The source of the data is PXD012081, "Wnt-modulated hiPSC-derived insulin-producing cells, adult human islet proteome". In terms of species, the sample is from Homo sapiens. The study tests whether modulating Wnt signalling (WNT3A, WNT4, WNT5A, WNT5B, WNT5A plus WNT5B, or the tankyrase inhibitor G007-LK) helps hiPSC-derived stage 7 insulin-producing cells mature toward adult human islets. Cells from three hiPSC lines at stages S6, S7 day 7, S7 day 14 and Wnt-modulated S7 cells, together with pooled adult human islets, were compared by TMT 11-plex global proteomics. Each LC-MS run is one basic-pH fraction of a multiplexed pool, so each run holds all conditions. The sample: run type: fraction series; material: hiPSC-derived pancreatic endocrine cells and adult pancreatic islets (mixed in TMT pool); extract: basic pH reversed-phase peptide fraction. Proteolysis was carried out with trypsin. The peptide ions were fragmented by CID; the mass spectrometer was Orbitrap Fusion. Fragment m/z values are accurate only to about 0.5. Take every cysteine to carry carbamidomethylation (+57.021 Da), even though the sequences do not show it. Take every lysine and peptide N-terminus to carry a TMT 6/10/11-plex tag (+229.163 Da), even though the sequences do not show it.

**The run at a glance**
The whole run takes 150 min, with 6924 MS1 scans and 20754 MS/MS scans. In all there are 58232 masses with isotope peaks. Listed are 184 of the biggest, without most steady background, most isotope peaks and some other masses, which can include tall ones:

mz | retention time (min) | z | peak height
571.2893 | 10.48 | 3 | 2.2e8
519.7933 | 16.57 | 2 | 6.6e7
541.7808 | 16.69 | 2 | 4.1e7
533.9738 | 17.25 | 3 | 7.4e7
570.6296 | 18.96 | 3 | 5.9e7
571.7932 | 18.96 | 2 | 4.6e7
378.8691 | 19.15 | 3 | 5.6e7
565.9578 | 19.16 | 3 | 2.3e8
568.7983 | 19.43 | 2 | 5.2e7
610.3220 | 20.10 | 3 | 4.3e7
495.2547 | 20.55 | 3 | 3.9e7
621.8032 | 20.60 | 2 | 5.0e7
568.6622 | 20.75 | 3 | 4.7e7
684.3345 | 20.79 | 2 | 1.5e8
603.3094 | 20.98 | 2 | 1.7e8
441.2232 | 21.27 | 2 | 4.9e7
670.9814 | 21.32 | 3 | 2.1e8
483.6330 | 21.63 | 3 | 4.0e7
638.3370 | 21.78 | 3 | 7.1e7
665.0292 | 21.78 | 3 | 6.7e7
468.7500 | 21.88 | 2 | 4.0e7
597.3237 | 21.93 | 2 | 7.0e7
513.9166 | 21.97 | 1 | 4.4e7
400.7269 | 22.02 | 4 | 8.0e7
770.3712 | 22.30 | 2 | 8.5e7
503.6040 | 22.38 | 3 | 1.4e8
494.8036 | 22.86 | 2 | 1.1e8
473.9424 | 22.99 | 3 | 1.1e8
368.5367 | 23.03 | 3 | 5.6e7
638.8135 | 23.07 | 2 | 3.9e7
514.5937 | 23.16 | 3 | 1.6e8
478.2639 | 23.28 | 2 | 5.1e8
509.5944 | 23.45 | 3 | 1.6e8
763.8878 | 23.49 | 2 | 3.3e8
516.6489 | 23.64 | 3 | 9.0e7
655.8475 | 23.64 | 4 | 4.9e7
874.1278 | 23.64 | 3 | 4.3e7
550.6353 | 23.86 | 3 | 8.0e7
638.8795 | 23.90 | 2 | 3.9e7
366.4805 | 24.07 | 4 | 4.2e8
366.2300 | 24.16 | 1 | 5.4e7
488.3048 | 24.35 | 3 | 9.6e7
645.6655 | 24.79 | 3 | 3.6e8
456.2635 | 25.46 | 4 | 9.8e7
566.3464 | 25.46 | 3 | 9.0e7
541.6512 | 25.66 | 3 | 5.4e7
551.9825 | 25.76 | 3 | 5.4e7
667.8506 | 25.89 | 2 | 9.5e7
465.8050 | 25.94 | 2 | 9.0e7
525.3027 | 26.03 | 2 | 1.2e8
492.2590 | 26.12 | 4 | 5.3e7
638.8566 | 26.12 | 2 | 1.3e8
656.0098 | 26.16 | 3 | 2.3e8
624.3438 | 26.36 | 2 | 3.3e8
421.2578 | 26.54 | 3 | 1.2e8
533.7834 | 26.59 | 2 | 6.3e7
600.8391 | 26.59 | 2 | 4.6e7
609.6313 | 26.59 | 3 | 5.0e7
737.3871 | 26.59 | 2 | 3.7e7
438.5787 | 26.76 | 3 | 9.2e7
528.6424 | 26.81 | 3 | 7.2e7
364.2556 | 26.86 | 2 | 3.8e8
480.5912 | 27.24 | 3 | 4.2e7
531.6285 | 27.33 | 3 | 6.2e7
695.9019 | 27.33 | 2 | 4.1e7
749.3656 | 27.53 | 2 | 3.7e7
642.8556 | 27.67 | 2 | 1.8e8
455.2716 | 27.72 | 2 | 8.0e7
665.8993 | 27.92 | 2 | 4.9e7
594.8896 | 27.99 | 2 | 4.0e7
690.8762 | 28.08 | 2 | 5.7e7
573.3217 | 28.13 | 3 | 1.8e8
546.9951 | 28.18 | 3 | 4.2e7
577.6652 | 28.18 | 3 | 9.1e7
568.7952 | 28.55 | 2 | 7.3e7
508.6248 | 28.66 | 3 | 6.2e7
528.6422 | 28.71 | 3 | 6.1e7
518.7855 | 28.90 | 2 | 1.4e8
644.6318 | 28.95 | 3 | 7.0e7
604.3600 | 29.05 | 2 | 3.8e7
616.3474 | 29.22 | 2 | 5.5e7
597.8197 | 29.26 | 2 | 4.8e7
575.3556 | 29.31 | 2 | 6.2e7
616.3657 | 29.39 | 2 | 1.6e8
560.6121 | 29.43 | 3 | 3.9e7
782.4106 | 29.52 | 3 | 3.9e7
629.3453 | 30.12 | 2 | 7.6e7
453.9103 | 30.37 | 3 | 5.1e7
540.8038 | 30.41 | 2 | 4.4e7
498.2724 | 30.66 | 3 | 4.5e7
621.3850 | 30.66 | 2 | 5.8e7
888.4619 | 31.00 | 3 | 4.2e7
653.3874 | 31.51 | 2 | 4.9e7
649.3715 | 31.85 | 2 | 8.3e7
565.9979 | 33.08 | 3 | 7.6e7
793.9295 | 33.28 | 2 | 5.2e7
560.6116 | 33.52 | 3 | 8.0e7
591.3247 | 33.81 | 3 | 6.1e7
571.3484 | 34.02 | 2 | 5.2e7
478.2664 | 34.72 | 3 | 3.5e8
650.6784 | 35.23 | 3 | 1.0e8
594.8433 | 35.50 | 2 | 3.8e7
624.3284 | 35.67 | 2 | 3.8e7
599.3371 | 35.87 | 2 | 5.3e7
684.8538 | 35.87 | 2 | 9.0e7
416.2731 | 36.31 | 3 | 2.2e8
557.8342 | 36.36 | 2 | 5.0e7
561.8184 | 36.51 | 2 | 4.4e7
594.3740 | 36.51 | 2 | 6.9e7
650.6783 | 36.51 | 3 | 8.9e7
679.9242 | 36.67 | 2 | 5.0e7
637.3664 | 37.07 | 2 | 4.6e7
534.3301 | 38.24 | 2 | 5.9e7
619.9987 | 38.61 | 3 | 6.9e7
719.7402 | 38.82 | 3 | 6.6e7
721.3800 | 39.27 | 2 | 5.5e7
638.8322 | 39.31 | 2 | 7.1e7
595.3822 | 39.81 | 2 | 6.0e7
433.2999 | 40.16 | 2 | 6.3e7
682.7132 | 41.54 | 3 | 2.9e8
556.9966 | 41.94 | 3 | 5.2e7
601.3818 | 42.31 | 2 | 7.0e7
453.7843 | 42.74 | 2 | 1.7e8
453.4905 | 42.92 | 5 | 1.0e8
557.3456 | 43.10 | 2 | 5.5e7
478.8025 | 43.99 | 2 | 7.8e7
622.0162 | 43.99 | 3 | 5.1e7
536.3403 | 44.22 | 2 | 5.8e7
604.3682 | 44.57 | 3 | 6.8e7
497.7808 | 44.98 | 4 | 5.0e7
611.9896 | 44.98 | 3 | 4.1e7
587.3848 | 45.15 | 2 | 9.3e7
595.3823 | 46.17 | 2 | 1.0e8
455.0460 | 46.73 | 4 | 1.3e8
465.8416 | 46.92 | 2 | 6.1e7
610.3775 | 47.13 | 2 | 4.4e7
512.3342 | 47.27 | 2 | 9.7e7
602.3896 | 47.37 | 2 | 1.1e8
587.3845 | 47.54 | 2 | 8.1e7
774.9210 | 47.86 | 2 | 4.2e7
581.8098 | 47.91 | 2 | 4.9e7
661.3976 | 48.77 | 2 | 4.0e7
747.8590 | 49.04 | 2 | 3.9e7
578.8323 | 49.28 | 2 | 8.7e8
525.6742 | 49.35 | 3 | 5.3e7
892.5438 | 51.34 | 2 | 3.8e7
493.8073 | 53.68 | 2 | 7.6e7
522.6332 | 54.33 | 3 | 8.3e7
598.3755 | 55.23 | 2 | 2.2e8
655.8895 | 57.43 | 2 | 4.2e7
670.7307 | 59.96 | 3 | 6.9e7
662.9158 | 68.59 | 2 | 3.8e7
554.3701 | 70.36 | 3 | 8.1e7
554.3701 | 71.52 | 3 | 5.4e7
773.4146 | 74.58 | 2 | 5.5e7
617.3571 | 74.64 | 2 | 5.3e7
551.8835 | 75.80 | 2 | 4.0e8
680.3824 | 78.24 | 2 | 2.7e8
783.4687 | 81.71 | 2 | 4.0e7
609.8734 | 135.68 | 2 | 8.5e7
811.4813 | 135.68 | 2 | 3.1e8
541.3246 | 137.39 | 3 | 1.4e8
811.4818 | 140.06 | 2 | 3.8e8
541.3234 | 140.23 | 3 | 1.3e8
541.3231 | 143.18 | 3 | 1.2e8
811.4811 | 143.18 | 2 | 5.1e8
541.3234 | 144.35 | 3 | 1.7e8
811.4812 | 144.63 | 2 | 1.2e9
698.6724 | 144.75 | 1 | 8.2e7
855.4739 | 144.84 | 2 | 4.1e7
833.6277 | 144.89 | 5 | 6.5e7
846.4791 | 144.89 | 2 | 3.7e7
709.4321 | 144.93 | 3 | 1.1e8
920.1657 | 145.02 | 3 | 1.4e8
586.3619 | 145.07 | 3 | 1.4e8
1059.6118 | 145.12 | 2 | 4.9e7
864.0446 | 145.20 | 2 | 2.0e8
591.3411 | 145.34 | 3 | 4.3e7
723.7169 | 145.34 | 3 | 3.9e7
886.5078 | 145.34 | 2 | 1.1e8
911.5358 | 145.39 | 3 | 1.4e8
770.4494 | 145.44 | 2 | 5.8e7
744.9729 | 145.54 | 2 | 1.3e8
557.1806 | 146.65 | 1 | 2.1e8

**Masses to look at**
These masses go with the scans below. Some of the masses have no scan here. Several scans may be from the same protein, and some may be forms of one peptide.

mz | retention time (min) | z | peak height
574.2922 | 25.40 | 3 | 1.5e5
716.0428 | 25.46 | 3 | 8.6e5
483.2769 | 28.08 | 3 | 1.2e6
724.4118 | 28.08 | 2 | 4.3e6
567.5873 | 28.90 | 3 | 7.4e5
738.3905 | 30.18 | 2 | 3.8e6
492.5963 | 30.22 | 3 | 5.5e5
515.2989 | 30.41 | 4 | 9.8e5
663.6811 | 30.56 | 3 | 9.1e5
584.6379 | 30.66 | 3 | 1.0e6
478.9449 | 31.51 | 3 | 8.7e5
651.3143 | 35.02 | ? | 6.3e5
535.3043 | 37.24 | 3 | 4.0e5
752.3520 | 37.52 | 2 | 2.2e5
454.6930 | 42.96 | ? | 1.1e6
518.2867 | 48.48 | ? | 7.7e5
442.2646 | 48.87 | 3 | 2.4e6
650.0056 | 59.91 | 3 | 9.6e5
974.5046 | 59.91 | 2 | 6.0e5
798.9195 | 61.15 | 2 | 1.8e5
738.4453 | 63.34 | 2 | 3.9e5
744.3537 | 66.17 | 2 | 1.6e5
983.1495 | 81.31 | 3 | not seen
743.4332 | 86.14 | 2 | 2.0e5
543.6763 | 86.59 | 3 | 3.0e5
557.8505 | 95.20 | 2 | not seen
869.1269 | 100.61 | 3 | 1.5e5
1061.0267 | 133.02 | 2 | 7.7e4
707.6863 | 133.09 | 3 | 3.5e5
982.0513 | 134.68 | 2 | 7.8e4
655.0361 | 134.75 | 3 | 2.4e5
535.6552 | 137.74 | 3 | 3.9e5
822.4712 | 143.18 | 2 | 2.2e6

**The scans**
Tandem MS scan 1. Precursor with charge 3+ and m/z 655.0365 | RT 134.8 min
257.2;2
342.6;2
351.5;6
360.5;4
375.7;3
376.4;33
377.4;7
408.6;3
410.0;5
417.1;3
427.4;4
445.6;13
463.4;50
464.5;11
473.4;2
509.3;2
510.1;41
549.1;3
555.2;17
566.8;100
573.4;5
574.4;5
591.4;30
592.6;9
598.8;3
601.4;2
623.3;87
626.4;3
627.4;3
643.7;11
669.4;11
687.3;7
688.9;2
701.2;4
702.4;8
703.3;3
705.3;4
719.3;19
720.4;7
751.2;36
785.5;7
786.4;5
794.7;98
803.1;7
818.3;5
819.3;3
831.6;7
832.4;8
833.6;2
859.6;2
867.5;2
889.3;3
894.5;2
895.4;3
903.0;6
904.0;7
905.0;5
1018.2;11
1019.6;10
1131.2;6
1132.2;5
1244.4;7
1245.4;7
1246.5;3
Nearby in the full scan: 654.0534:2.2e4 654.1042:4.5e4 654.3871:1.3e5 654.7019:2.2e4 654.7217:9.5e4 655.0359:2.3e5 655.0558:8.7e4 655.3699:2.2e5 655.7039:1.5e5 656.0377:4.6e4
Matched peaks: 376.4 (y1 +K); 463.4 (y2 +S); 591.4 (y3 +Q); 719.3 (y4 +Q); 832.4 (y5 +L); 473.4 (y6++ +L); 705.3 (b4); 818.3 (b5 +I); 889.3 (b6 +A); 445.6 (b6++); 1018.2 (b7 +E); 510.1 (b7++); 566.8 (b8++ +L); 623.3 (b9++ +L); 751.2 (b11++ +QQ); 794.7 (b12++ +S); 377.4 (y1 isotope); 464.5 (y2 isotope); 592.6 (y3 isotope); 720.4 (y4 isotope); 819.3 (b5 isotope)
Leading candidate: SCVEIAELLQQSK
Est. probability: 0.99
Source protein: Proteasome activator complex subunit 4 (PSME4, Q14997)

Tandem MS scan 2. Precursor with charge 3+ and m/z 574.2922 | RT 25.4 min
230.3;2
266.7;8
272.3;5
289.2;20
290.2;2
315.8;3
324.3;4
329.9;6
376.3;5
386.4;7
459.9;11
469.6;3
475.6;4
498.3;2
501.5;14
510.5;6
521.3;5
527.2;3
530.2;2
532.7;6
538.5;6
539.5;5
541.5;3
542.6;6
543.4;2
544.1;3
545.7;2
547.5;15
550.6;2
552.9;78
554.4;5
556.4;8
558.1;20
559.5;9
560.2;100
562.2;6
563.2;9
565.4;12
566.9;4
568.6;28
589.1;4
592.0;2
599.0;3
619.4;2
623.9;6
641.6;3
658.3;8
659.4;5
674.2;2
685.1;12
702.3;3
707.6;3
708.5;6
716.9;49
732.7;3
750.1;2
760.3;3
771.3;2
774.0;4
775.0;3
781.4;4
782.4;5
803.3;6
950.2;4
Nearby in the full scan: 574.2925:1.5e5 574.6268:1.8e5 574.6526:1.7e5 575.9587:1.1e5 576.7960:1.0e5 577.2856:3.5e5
Matched peaks: 289.2 (y2 +NR); 589.1 (y5 +NAN(deam)); 702.3 (y6 +I); 803.3 (y7 +T); 521.3 (b2 +YQ); 658.3 (b3 +H); 771.3 (b4 +L); 459.9 (b5++ +M(ox)); 716.9 (b10++); 568.6 (precursor-H2O+++)
Leading candidate: YQHLM(ox)TINAN(deam)NR
Est. probability: 0.98
Source protein: Isoform 2 of SWI/SNF-related matrix-associated actin-dependent regulator of chromatin subfamily A containing DEAD/H box 1 (SMARCAD1, Q9H4L7-2) (or a close relative)

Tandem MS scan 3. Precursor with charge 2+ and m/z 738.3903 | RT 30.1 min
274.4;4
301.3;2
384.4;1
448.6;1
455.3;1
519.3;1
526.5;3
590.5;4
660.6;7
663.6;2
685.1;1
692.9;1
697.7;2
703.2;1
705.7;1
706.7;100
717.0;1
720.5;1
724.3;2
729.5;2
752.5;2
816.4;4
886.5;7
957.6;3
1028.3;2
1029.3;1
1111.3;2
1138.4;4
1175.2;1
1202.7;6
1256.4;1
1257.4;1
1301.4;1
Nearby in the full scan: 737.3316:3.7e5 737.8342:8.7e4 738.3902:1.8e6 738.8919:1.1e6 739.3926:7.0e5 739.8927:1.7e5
Matched peaks: 274.4 (y2 +VR); 660.6 (y6); 886.5 (y8 +PE); 957.6 (y9 +A); 301.3 (b1 +A); 519.3 (b3 +M(ox)A); 590.5 (b4 +A); 816.4 (b6 +PE); 1202.7 (b10); 729.5 (precursor-H2O++)
Leading candidate: AM(ox)AAPESGLEVR
Est. probability: 0.99
Source protein: Segment polarity protein dishevelled homolog DVL-2 (DVL2, O14641)

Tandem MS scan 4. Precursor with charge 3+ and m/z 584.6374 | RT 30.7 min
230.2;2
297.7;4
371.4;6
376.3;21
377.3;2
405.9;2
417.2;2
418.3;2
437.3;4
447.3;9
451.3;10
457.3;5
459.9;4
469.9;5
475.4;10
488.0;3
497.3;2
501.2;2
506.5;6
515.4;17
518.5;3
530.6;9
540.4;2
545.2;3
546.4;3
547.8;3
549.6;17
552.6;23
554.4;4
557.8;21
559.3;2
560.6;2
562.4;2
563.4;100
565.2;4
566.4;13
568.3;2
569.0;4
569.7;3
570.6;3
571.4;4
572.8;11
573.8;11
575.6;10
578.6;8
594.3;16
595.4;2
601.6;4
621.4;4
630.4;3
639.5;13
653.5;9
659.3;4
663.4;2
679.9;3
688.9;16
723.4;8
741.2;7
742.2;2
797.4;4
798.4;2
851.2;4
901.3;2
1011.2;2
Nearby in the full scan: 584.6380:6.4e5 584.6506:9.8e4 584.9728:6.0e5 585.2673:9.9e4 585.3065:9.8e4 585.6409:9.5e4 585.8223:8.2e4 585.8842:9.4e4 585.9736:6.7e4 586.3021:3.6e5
Matched peaks: 376.3 (y1 +K); 447.3 (y2 +A); 723.4 (y4 +EM(ox)); 457.3 (b3 +GIG); 371.4 (b5++ +HF); 451.3 (b6++ +C); 515.4 (b7++ +Q); 653.5 (b9++ +EM(ox)); 688.9 (b10++ +A); 639.5 (y8-H2O++); 566.4 (a4); 594.3 (y3 or b4); 377.3 (y1 isotope)
Leading candidate: GIGHFCQEM(ox)AK
Est. probability: 0.99
Source protein: Serine dehydratase-like (SDSL, Q96GA7)

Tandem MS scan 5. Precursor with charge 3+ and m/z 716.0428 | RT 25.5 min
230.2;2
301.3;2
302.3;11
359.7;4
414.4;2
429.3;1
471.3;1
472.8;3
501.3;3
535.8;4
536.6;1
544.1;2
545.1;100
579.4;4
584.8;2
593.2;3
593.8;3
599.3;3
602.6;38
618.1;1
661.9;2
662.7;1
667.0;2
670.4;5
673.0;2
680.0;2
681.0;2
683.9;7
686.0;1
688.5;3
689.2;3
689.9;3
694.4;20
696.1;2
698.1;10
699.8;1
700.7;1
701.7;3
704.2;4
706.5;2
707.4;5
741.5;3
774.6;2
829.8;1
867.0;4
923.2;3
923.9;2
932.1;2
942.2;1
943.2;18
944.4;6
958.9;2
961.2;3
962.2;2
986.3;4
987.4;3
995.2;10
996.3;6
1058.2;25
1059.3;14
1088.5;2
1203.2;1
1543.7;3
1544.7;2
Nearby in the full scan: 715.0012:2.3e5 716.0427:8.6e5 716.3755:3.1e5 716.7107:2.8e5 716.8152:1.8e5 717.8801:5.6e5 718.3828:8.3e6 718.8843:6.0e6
Matched peaks: 302.3 (y3++ +AKR); 359.7 (y4++ +D); 501.3 (y7++ +GPE); 1088.5 (y8 +S); 545.1 (y8++); 602.6 (y9++ +N(deam)); 774.6 (y13++); 867.0 (y15++ +GQ); 414.4 (b2 +AL); 599.3 (b4 +GQ); 670.4 (b5 +A); 741.5 (b6 +A); 943.2 (b8 +SD); 1058.2 (b9 +N(deam)); 1543.7 (b14); 986.3 (b16++ +AK); 535.8 (y8-H2O++); 694.4 (y11-H2O++); 1059.3 (b9 isotope); 1544.7 (b14 isotope)
Leading candidate: ALGQAASDN(deam)SGPEDAKR
Est. probability: 0.99
Source protein: BOS complex subunit NOMO1 (NOMO1, Q15155) (or a close relative)

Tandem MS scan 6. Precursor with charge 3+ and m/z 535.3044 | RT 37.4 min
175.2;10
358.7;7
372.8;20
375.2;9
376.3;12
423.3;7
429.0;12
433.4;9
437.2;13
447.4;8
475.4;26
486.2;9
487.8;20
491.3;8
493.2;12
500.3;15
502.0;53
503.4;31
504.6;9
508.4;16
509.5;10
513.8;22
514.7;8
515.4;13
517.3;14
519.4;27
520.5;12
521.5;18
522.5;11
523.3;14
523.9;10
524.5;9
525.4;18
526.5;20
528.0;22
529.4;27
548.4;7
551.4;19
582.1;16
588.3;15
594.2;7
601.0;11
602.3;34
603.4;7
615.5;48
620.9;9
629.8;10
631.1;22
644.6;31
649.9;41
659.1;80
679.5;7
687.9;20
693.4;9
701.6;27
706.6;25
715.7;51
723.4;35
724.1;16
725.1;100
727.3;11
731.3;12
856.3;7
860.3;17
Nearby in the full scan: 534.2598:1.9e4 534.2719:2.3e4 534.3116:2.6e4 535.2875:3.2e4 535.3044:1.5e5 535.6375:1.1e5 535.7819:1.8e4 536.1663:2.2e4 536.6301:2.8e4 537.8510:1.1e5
Matched peaks: 175.2 (y1 +R); 375.2 (y3 +SL); 503.4 (y4 +Q); 602.3 (y5 +V); 731.3 (y6 +E); 601.0 (y10++); 644.6 (y11++ +S); 475.4 (b3 +SSA); 588.3 (b4 +L); 372.8 (b5++ +R); 437.2 (b6++ +E); 502.0 (b7++ +E); 551.4 (b8++ +V); 615.5 (b9++ +Q); 659.1 (b10++ +S); 715.7 (b11++ +L); 649.9 (b10-H2O++); 376.3 (a2); 447.4 (a3); 504.6 (y4 isotope); 603.4 (y5 isotope)
Leading candidate: SSALREEVQSLR
Est. probability: 0.99
Source protein: Nuclear mitotic apparatus protein 1 (NUMA1, Q14980)

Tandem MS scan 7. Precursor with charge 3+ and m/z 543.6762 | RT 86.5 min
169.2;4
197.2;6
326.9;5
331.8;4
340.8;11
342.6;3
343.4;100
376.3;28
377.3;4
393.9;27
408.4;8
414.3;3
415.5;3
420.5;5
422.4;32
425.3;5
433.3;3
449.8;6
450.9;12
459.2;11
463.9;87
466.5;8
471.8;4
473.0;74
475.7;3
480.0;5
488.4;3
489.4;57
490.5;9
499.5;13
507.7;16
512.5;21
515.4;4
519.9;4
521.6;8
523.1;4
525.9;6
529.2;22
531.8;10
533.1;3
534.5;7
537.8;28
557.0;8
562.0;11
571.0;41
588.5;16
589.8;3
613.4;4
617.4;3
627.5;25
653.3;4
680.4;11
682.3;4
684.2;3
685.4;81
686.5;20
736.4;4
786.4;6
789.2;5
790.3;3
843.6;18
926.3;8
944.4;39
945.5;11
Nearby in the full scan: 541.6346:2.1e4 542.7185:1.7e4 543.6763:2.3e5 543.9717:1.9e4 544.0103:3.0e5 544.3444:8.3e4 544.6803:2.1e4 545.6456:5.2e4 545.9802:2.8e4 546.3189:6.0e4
Matched peaks: 376.3 (y1 +K); 489.4 (y2 +I); 588.5 (y3 +V); 685.4 (y4 +P); 393.9 (y5++ +T); 531.8 (y7++ +LY); 680.4 (b4); 340.8 (b4++); 843.6 (b5 +Y); 422.4 (b5++); 473.0 (b6++ +T); 521.6 (b7++ +P); 571.0 (b8++ +V); 627.5 (b9++ +I); 466.5 (y6-H2O++); 463.9 (b6-H2O++); 512.5 (b7-H2O++); 562.0 (b8-H2O++); 343.4 (b1 or y4++); 537.8 (precursor-H2O+++); 377.3 (y1 isotope); 490.5 (y2 isotope); 686.5 (y4 isotope)
Leading candidate: LHSLYTPVIK
Est. probability: 0.99
Source protein: Phosphatidylinositol 3,4,5-trisphosphate-dependent Rac exchanger 1 protein (PREX1, Q8TCU6)

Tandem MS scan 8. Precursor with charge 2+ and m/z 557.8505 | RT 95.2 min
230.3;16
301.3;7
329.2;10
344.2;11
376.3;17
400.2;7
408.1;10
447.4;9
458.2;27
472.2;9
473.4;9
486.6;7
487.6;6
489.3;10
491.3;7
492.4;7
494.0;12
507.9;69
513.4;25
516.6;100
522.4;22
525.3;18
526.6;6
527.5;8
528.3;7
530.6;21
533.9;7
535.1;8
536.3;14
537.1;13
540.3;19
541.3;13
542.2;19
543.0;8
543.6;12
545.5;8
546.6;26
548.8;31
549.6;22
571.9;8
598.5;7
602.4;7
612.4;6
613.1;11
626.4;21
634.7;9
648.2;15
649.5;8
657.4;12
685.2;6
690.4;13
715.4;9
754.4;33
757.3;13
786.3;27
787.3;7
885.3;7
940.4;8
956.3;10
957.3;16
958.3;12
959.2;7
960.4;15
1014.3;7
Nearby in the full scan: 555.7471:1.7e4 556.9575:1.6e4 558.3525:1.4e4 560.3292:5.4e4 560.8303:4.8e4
Matched peaks: 489.3 (y3 +QWR); 602.4 (y4 +I); 715.4 (y5 +L); 786.3 (y6 +A); 329.2 (b1 +V); 400.2 (b2 +A); 513.4 (b3 +L); 626.4 (b4 +I); 754.4 (b5 +Q); 940.4 (b6 +W); 344.2 (y2-NH3); 472.2 (y3-NH3); 301.3 (a1); 598.5 (a4); 548.8 (precursor-H2O++); 787.3 (y6 isotope)
Leading candidate: VALIQWR
Est. probability: 0.99
Source protein: Serine/threonine-protein kinase WNK2 (WNK2, Q9Y3S1)

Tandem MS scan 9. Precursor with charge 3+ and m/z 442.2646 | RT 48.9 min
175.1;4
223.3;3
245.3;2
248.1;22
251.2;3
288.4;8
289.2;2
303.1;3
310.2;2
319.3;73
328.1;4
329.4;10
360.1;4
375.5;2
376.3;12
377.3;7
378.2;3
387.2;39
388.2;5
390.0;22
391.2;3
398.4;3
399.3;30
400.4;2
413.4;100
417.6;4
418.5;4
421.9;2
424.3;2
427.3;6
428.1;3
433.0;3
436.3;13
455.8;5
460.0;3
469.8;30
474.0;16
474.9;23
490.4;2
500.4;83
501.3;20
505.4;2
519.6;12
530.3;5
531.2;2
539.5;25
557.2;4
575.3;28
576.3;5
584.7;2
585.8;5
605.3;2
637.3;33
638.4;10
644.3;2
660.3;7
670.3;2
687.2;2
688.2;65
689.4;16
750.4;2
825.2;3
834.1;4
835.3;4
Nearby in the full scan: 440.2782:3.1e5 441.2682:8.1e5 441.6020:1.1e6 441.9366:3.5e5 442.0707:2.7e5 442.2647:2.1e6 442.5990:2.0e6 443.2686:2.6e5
Matched peaks: 175.1 (y1 +R); 575.3 (y4 +RML); 688.2 (y5 +I); 474.9 (y7++ +LF); 490.4 (b2 +M(ox)L); 637.3 (b3 +F); 319.3 (b3++); 750.4 (b4 +I); 519.6 (b6++ +RM); 288.4 (y4++ or y2); 436.3 (precursor-H2O+++); 576.3 (y4 isotope); 638.4 (b3 isotope); 689.4 (y5 isotope)
Leading candidate: M(ox)LFIRMLR
Est. probability: 0.98
Source protein: Inactive L-threonine 3-dehydrogenase, mitochondrial (TDH, Q8IZJ6)

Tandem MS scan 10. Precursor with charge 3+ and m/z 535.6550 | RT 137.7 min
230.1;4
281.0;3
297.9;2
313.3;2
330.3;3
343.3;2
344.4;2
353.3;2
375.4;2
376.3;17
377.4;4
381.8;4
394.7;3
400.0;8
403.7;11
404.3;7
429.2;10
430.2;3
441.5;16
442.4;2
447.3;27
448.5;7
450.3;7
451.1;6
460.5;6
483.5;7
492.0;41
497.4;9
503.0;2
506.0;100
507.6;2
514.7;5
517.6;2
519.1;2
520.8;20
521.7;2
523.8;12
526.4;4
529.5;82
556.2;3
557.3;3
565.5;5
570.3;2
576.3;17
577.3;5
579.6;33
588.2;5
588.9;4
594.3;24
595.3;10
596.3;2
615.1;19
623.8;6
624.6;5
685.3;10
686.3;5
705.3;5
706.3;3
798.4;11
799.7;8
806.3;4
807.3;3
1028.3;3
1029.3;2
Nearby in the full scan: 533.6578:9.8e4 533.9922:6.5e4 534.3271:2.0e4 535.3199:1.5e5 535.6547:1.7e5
Matched peaks: -
Leading candidate: none found

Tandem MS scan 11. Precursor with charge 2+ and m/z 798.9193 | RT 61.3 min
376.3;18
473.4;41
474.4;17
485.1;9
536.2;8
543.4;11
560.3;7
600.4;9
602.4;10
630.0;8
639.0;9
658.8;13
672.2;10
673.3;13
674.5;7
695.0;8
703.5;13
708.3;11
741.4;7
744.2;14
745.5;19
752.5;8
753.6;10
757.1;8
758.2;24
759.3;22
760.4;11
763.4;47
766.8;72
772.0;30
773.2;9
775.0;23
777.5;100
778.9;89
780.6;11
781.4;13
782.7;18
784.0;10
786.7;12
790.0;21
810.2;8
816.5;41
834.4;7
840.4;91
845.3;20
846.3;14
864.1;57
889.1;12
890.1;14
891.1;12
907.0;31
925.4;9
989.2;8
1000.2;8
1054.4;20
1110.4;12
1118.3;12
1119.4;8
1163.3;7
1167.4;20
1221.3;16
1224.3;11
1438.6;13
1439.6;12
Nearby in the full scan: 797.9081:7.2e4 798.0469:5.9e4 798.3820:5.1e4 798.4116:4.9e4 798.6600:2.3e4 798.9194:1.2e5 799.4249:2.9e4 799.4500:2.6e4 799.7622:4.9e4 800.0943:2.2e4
Matched peaks: 376.3 (y1 +K); 536.2 (y2 +C); 763.4 (y4 +QV); 1054.4 (y6 +CM); 543.4 (b3 +ALE); 703.5 (b4 +C); 834.4 (b5 +M); 1221.3 (b8 +QVC); 790.0 (precursor-H2O++)
Leading candidate: ALECMQVCK
Est. probability: 0.90
Source protein: Serine dehydratase-like (SDSL, Q96GA7)

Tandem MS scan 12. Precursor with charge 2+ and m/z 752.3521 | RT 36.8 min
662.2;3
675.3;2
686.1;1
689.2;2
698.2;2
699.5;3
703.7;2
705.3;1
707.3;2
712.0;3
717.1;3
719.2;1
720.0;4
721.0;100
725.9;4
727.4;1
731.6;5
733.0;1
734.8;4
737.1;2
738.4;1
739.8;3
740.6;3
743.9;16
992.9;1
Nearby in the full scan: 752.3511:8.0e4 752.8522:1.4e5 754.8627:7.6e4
Matched peaks: -
Leading candidate: INM(ox)YCELCR
Est. probability: 0.60
Source protein: E3 ubiquitin-protein ligase TRIM36 (TRIM36, Q9NQ86), if the peptide is right

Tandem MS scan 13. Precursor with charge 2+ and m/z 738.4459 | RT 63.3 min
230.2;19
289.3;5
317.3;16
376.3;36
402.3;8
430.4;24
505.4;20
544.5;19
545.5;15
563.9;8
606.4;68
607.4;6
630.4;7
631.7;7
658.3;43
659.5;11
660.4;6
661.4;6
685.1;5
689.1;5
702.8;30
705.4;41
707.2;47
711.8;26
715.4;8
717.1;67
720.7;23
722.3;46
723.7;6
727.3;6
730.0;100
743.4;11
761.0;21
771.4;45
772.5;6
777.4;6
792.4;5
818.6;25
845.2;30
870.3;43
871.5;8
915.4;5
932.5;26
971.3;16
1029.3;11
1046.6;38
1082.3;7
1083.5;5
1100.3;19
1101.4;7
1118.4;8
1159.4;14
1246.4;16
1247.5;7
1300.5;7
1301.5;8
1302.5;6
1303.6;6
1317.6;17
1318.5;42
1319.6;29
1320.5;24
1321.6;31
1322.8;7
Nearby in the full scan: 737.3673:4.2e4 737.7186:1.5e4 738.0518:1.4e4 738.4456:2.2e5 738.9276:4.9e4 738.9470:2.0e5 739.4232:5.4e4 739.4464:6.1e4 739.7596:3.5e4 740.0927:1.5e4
Matched peaks: 376.3 (y1 +K); 505.4 (y2 +E); 606.4 (y3 +T); 705.4 (y4 +V); 818.6 (y5 +L); 932.5 (y6 +N); 1046.6 (y7 +N); 317.3 (b1 +S); 430.4 (b2 +I); 544.5 (b3 +N); 658.3 (b4 +N); 771.4 (b5 +L); 870.3 (b6 +V); 915.4 (y6-NH3); 289.3 (a1); 402.3 (a2); 630.4 (a4); 743.4 (a5); 607.4 (y3 isotope); 772.5 (b5 isotope); 871.5 (b6 isotope)
Leading candidate: SINNLVTEK
Est. probability: 0.99
Source protein: Isoform 2 of SWI/SNF-related matrix-associated actin-dependent regulator of chromatin subfamily A containing DEAD/H box 1 (SMARCAD1, Q9H4L7-2)

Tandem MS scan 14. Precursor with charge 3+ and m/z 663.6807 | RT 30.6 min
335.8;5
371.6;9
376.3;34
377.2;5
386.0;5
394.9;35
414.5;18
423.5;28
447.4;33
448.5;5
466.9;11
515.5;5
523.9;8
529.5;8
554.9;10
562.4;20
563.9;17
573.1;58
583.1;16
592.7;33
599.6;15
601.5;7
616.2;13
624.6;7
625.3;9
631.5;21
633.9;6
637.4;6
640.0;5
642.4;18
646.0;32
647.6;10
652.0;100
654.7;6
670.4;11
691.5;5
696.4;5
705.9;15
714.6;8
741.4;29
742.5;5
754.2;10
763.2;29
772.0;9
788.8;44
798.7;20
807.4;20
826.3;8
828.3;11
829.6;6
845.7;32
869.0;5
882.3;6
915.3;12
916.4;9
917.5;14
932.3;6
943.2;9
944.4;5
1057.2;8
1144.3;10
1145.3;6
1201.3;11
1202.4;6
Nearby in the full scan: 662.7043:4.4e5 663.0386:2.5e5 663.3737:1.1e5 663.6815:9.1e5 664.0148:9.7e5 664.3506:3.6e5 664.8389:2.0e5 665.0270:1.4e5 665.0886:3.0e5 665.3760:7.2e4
Compared with scan 5, the neutral mass is about 157.09 Da lighter. Recurring here: scan 5's b2, b4, b5 and b6. Shifted by that mass, divided by the ion's charge: that scan's y8++ to 466.9 (y7++ here), y9++ to 523.9 (y8++ here), y15++ to 788.8 (y14++ here).
Matched peaks: 376.3 (y1 +K); 447.4 (y2 +A); 562.4 (y3 +D); 691.5 (y4 +E); 394.9 (y5++ +P); 845.7 (y6 +G); 423.5 (y6++); 466.9 (y7++ +S); 523.9 (y8++ +N); 788.8 (y14++); 414.5 (b2 +AL); 599.6 (b4 +GQ); 670.4 (b5 +A); 741.4 (b6 +A); 371.6 (b6++); 529.5 (b9++ +SDN); 573.1 (b10++ +S); 601.5 (b11++ +G); 714.6 (b13++ +PE); 772.0 (b14++ +D); 807.4 (b15++ +A); 616.2 (y10-H2O++); 563.9 (b10-H2O++); 592.7 (b11-H2O++); 763.2 (b14-H2O++); 798.7 (b15-H2O++); 377.2 (y1 isotope); 448.5 (y2 isotope); 742.5 (b6 isotope)
Leading candidate: ALGQAASDNSGPEDAK
Est. probability: 0.99
Source protein: BOS complex subunit NOMO1 (NOMO1, Q15155) (or a close relative)

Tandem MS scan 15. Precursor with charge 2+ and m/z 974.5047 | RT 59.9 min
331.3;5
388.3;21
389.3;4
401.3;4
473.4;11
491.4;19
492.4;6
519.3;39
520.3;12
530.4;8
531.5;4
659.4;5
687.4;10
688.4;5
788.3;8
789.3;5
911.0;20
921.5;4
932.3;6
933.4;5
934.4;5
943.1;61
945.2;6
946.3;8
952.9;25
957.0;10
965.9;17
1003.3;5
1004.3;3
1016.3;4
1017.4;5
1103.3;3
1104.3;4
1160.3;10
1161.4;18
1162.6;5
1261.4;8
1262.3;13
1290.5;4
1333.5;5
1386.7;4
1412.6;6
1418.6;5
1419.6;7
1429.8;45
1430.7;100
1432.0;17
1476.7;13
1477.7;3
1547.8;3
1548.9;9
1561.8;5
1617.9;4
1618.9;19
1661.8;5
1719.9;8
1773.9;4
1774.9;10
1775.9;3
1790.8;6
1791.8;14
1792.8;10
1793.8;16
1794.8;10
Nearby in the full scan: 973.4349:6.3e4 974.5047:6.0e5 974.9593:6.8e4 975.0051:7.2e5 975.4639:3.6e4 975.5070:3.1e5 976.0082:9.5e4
Matched peaks: 401.3 (y3 +LLR); 530.4 (y4 +E); 473.4 (y8++); 1429.8 (y14); 1617.9 (y16 +GM); 331.3 (b1 +T); 388.3 (b2 +G); 519.3 (b3 +M); 687.4 (b5 +PA); 788.3 (b6 +T); 1418.6 (b13); 1547.8 (b14 +E); 1773.9 (b16 +LL); 491.4 (a3); 389.3 (b2 isotope); 520.3 (b3 isotope); 688.4 (b5 isotope); 789.3 (b6 isotope)
Leading candidate: TGMPATGSAGTQEELLR
Est. probability: 0.99
Source protein: [F-actin]-monooxygenase MICAL1 (MICAL1, Q8TDZ2)

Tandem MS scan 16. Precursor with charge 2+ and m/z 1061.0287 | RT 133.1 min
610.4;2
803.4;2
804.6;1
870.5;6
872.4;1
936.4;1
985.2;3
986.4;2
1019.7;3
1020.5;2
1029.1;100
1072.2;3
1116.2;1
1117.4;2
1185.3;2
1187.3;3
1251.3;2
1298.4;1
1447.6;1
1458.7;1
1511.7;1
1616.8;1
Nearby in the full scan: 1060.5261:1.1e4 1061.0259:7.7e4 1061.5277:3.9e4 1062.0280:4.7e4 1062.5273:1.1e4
Matched peaks: 610.4 (y3 +SFK); 870.5 (y5 +ME); 985.2 (y6 +D); 936.4 (b6); 1251.3 (b9 +LSD); 986.4 (y6 isotope)
Leading candidate: M(ox)QSACLLSDMESFK
Est. probability: 0.90
Source protein: Rab3 GTPase-activating protein catalytic subunit (RAB3GAP1, Q15042)

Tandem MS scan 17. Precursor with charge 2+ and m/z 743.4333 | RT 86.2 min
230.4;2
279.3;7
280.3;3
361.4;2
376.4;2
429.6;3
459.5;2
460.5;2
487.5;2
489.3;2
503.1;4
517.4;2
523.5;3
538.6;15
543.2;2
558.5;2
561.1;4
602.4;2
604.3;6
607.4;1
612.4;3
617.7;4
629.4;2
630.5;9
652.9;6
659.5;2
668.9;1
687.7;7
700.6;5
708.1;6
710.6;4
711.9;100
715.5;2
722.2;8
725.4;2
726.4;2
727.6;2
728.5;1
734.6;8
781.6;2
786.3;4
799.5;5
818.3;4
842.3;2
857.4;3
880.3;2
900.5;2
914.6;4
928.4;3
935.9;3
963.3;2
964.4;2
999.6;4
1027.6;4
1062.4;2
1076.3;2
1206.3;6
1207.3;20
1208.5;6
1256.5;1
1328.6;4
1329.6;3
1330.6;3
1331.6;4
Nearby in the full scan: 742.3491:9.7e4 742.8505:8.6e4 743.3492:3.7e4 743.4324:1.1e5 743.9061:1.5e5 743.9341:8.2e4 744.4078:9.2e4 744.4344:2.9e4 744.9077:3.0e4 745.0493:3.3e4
Matched peaks: 629.4 (y6); 700.6 (y7 +A); 799.5 (y8 +V); 487.5 (b3 +GSL); 558.5 (b4 +A); 857.4 (b7 +EVA); 914.6 (b8 +G); 1027.6 (b9 +L); 612.4 (y6-NH3); 734.6 (precursor-H2O++)
Leading candidate: GSLAEVAGLQVGR
Est. probability: 0.90
Source protein: Phosphatidylinositol 3,4,5-trisphosphate-dependent Rac exchanger 1 protein (PREX1, Q8TCU6)

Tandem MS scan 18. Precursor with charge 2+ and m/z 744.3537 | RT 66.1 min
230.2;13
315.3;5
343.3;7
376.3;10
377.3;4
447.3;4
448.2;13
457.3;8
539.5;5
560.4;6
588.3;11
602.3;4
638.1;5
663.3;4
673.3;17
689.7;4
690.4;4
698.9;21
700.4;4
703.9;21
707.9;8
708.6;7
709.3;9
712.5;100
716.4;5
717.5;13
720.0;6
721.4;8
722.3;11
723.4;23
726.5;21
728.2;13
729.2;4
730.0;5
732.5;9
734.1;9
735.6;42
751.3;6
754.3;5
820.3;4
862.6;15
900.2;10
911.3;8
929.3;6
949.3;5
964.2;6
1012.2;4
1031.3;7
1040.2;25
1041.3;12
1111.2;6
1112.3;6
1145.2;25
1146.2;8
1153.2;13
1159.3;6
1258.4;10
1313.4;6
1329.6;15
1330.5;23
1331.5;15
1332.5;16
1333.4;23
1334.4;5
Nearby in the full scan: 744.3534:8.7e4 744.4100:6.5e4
Matched peaks: 448.2 (y3 +LCR); 900.2 (y6 +YCE); 1031.3 (y7 +M); 1145.2 (y8 +N); 588.3 (b3 +INM); 751.3 (b4 +Y); 911.3 (b5 +C); 1040.2 (b6 +E); 1153.2 (b7 +L); 1313.4 (b8 +C); 720.0 (y5-NH3); 734.1 (b4-NH3); 1012.2 (a6); 735.6 (precursor-H2O++); 1041.3 (b6 isotope); 1146.2 (y8 isotope)
Leading candidate: INMYCELCR
Est. probability: 0.99
Source protein: E3 ubiquitin-protein ligase TRIM36 (TRIM36, Q9NQ86)

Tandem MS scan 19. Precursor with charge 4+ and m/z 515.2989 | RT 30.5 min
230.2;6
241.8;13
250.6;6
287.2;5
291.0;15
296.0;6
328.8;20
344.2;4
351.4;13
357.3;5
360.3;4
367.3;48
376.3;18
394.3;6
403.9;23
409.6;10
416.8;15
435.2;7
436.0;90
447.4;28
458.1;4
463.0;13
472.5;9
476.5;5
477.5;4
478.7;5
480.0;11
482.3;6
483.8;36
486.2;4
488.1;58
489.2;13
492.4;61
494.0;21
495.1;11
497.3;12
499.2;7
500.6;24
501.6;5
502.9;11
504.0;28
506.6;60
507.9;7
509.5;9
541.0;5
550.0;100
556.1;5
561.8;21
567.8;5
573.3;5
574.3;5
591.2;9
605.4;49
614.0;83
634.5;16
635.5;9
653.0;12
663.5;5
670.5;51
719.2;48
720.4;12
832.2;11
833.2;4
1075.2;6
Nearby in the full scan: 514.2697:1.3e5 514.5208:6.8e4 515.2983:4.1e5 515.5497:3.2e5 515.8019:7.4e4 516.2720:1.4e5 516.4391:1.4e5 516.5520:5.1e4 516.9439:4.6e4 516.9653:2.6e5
Matched peaks: 376.3 (y1 +K); 436.0 (y3++ +HK); 492.4 (y4++ +L); 550.0 (y5++ +D); 614.0 (y6++ +Q); 409.6 (y6+++); 670.5 (y7++ +L); 447.4 (y7+++); 344.2 (b1 +N); 504.0 (b2 +C); 591.2 (b3 +S); 719.2 (b4 +Q); 832.2 (b5 +L); 416.8 (b5++); 663.5 (b9++); 561.8 (b10+++ +K); 486.2 (b2-H2O); 573.3 (b3-H2O); 367.3 (y2++ or y5+++); 720.4 (b4 isotope); 833.2 (b5 isotope)
Leading candidate: NCSQLQDLHKK
Est. probability: 0.99
Source protein: Apoptotic protease-activating factor 1 (APAF1, O14727)

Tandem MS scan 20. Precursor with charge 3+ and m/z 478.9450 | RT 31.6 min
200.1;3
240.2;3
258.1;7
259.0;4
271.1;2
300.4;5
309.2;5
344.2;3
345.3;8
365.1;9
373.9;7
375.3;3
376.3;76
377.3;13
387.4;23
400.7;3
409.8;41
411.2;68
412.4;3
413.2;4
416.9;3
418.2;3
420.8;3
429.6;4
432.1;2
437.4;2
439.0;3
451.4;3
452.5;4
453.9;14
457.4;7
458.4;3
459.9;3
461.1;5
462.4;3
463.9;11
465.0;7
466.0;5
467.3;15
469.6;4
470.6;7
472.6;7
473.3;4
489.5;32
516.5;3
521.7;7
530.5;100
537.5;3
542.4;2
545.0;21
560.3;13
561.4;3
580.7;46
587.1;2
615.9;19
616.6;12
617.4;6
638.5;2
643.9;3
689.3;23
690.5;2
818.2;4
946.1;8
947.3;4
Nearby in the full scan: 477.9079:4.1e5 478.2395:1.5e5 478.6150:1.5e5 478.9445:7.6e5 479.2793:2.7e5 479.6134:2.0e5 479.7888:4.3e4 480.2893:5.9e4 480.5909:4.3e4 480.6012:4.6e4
Matched peaks: 376.3 (y1 +K); 489.5 (y2 +L); 373.9 (y4++ +EQ); 461.1 (b3 +SGS); 560.3 (b4 +V); 689.3 (b5 +E); 818.2 (b6 +E); 409.8 (b6++); 530.5 (b8++ +QL); 365.1 (y4-H2O++ or y4-NH3++); 377.3 (y1 isotope); 561.4 (b4 isotope); 690.5 (b5 isotope)
Leading candidate: SGSVEEQLK
Est. probability: 0.99
Source protein: NAD(P)H oxidoreductase RTN4IP1, mitochondrial (RTN4IP1, Q8WWV3)

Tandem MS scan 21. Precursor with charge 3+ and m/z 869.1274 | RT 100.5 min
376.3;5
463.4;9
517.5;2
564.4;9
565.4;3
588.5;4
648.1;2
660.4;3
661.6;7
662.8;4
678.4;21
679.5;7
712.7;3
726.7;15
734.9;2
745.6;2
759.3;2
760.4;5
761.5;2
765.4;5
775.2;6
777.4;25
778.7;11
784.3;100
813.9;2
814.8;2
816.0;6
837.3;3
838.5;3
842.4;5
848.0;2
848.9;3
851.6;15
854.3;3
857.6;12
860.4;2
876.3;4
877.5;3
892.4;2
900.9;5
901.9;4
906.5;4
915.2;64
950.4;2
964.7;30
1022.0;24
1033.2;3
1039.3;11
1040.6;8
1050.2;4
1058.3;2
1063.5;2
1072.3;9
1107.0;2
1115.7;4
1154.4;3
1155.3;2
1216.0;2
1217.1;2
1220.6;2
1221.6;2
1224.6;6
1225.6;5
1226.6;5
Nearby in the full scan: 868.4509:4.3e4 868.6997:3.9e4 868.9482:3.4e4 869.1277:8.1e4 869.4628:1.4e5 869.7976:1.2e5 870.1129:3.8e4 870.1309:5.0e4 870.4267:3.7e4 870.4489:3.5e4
Matched peaks: 376.3 (y1 +K); 463.4 (y2 +S); 564.4 (y3 +T); 678.4 (y4 +N); 777.4 (y5 +V); 588.5 (b9++); 726.7 (b11++ +FE); 784.3 (b12++ +D); 915.2 (b14++ +YV); 964.7 (b15++ +V); 1022.0 (b16++ +N); 1072.3 (b17++ +T); 1115.7 (b18++ +S); 660.4 (y4-H2O); 565.4 (y3 isotope); 679.5 (y4 isotope)
Leading candidate: SFRPAAQTSFEDYVVNTSK
Est. probability: 0.99
Source protein: E3 ubiquitin-protein ligase TRIM36 (TRIM36, Q9NQ86)

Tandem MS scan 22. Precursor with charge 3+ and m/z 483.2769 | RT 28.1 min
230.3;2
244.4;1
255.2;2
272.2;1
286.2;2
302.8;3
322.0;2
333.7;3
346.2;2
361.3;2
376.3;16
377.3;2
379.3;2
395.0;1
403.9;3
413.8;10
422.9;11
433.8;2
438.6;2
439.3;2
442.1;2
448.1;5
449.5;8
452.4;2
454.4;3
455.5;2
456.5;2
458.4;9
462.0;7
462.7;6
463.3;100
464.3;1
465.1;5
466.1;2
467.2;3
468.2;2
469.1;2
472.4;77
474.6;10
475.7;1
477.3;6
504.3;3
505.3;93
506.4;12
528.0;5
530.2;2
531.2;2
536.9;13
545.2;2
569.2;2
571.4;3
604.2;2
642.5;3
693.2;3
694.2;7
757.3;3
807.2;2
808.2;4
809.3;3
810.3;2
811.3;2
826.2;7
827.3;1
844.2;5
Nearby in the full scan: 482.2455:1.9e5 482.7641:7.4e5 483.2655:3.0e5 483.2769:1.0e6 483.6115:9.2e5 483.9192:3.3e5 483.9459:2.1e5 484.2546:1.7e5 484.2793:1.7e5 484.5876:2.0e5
Matched peaks: 376.3 (y1 +K); 505.3 (y2 +E); 346.2 (y4++ +SV); 403.9 (y5++ +D); 571.4 (b3 +QNV); 642.5 (b4 +A); 757.3 (b5 +D); 422.9 (b6++ +S); 413.8 (b6-H2O++); 463.3 (b7-H2O++); 472.4 (b2 or b7++); 536.9 (b8++ or y8-H2O++); 377.3 (y1 isotope); 506.4 (y2 isotope)
Leading candidate: QNVADSVEK
Est. probability: 0.99
Source protein: Phosphatidylinositol 3,4,5-trisphosphate-dependent Rac exchanger 1 protein (PREX1, Q8TCU6)

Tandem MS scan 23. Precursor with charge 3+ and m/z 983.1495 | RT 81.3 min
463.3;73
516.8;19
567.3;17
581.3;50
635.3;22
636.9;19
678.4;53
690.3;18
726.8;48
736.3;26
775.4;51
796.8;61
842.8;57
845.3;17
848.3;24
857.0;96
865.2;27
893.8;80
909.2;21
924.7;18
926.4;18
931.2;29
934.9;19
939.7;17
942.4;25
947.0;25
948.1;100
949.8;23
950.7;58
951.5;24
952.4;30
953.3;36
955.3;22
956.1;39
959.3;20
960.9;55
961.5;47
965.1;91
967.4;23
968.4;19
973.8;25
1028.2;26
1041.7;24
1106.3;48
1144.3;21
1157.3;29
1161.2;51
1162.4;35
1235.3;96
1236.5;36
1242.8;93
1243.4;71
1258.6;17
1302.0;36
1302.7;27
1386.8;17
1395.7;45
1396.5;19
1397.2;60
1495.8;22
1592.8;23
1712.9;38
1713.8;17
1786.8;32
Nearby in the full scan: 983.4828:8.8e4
Matched peaks: 463.3 (y2 +SK); 635.3 (y4 +GD); 736.3 (y5 +T); 865.2 (y6 +E); 1235.3 (y9 +PCI); 1495.8 (y11 +PY); 1592.8 (y12 +P); 796.8 (y12++); 845.3 (y13++ +P); 1786.8 (y14 +P); 893.8 (y14++); 1302.0 (y21++); 690.3 (b5); 516.8 (b7++ +WR); 1161.2 (b8 +E); 581.3 (b8++); 678.4 (b10++ +PP); 726.8 (b11++ +P); 775.4 (b12++ +P); 1712.9 (b13 +Y); 857.0 (b13++); 1106.3 (b17++); 1157.3 (b18++ +T); 1242.8 (b20++ +GD); 1144.3 (b8-NH3); 1258.6 (y20++ or b9); 1162.4 (b8 isotope); 1713.8 (b13 isotope)
Leading candidate: DSSGNWREPPPPYPCIETGDSK
Est. probability: 0.99
Source protein: Protein N-terminal glutamine amidohydrolase (NTAQ1, Q96HA8)

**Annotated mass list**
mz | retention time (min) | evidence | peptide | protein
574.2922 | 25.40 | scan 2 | YQHLM(ox)TINAN(deam)NR | SMARCAD1 (or a close relative)
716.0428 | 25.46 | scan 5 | ALGQAASDN(deam)SGPEDAKR | NOMO1 (or a close relative)
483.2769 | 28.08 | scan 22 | QNVADSVEK | PREX1
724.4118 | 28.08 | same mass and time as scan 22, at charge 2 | QNVADSVEK | PREX1
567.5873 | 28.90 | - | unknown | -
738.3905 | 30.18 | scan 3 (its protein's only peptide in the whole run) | AM(ox)AAPESGLEVR | DVL2 (rests on one peptide)
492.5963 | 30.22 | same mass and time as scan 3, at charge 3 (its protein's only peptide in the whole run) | AM(ox)AAPESGLEVR | DVL2 (rests on one peptide)
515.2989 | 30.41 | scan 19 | NCSQLQDLHKK | APAF1
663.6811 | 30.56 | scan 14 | ALGQAASDNSGPEDAK | NOMO1 (or a close relative)
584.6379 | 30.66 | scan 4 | GIGHFCQEM(ox)AK | SDSL
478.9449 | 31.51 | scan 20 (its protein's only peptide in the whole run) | SGSVEEQLK | RTN4IP1 (rests on one peptide)
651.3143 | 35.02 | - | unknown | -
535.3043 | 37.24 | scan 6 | SSALREEVQSLR | NUMA1
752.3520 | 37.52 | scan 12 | INM(ox)YCELCR (uncertain) | TRIM36, if the peptide is right
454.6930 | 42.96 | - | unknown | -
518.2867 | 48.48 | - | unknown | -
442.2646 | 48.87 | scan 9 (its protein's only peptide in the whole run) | M(ox)LFIRMLR | TDH (rests on one peptide)
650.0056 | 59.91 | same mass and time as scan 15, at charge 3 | TGMPATGSAGTQEELLR | MICAL1
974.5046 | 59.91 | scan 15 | TGMPATGSAGTQEELLR | MICAL1
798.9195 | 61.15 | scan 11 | ALECMQVCK | SDSL
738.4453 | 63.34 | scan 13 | SINNLVTEK | SMARCAD1
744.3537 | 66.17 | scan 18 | INMYCELCR | TRIM36
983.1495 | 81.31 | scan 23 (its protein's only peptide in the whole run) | DSSGNWREPPPPYPCIETGDSK | NTAQ1 (rests on one peptide)
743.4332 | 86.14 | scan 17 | GSLAEVAGLQVGR | PREX1
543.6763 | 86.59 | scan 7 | LHSLYTPVIK | PREX1
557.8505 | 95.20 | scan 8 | VALIQWR | WNK2
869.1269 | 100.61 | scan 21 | SFRPAAQTSFEDYVVNTSK | TRIM36
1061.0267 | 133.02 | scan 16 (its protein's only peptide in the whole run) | M(ox)QSACLLSDMESFK | RAB3GAP1 (rests on one peptide)
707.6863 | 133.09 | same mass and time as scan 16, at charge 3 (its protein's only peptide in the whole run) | M(ox)QSACLLSDMESFK | RAB3GAP1 (rests on one peptide)
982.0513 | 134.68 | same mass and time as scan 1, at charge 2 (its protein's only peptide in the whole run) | SCVEIAELLQQSK | PSME4 (rests on one peptide)
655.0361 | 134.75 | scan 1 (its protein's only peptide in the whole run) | SCVEIAELLQQSK | PSME4 (rests on one peptide)
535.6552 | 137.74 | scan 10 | unknown | -
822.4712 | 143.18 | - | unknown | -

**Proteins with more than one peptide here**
- Scans 2 and 13: 2 peptides of Isoform 2 of SWI/SNF-related matrix-associated actin-dependent regulator of chromatin subfamily A containing DEAD/H box 1 (SMARCAD1, Q9H4L7-2). These scans cover residues 641-652 and 761-769 of its 1028 residues. 1 of the peptides could also come from a close relative.
- Scans 4 and 11: 2 peptides of Serine dehydratase-like (SDSL, Q96GA7). These scans cover residues 51-61 and 238-246 of its 329 residues.
- Scans 5 and 14: 2 peptides of BOS complex subunit NOMO1 (NOMO1, Q15155). These scans cover residues 1196-1212 of its 1222 residues. Each could also come from a close relative.
- Scans 7, 17 and 22: 3 peptides of Phosphatidylinositol 3,4,5-trisphosphate-dependent Rac exchanger 1 protein (PREX1, Q8TCU6). These scans cover residues 81-89, 521-530 and 654-666 of its 1659 residues.
- Scans 18 and 21: 2 peptides of E3 ubiquitin-protein ligase TRIM36 (TRIM36, Q9NQ86). These scans cover residues 220-228 and 384-402 of its 728 residues. Scan 12 may belong here too.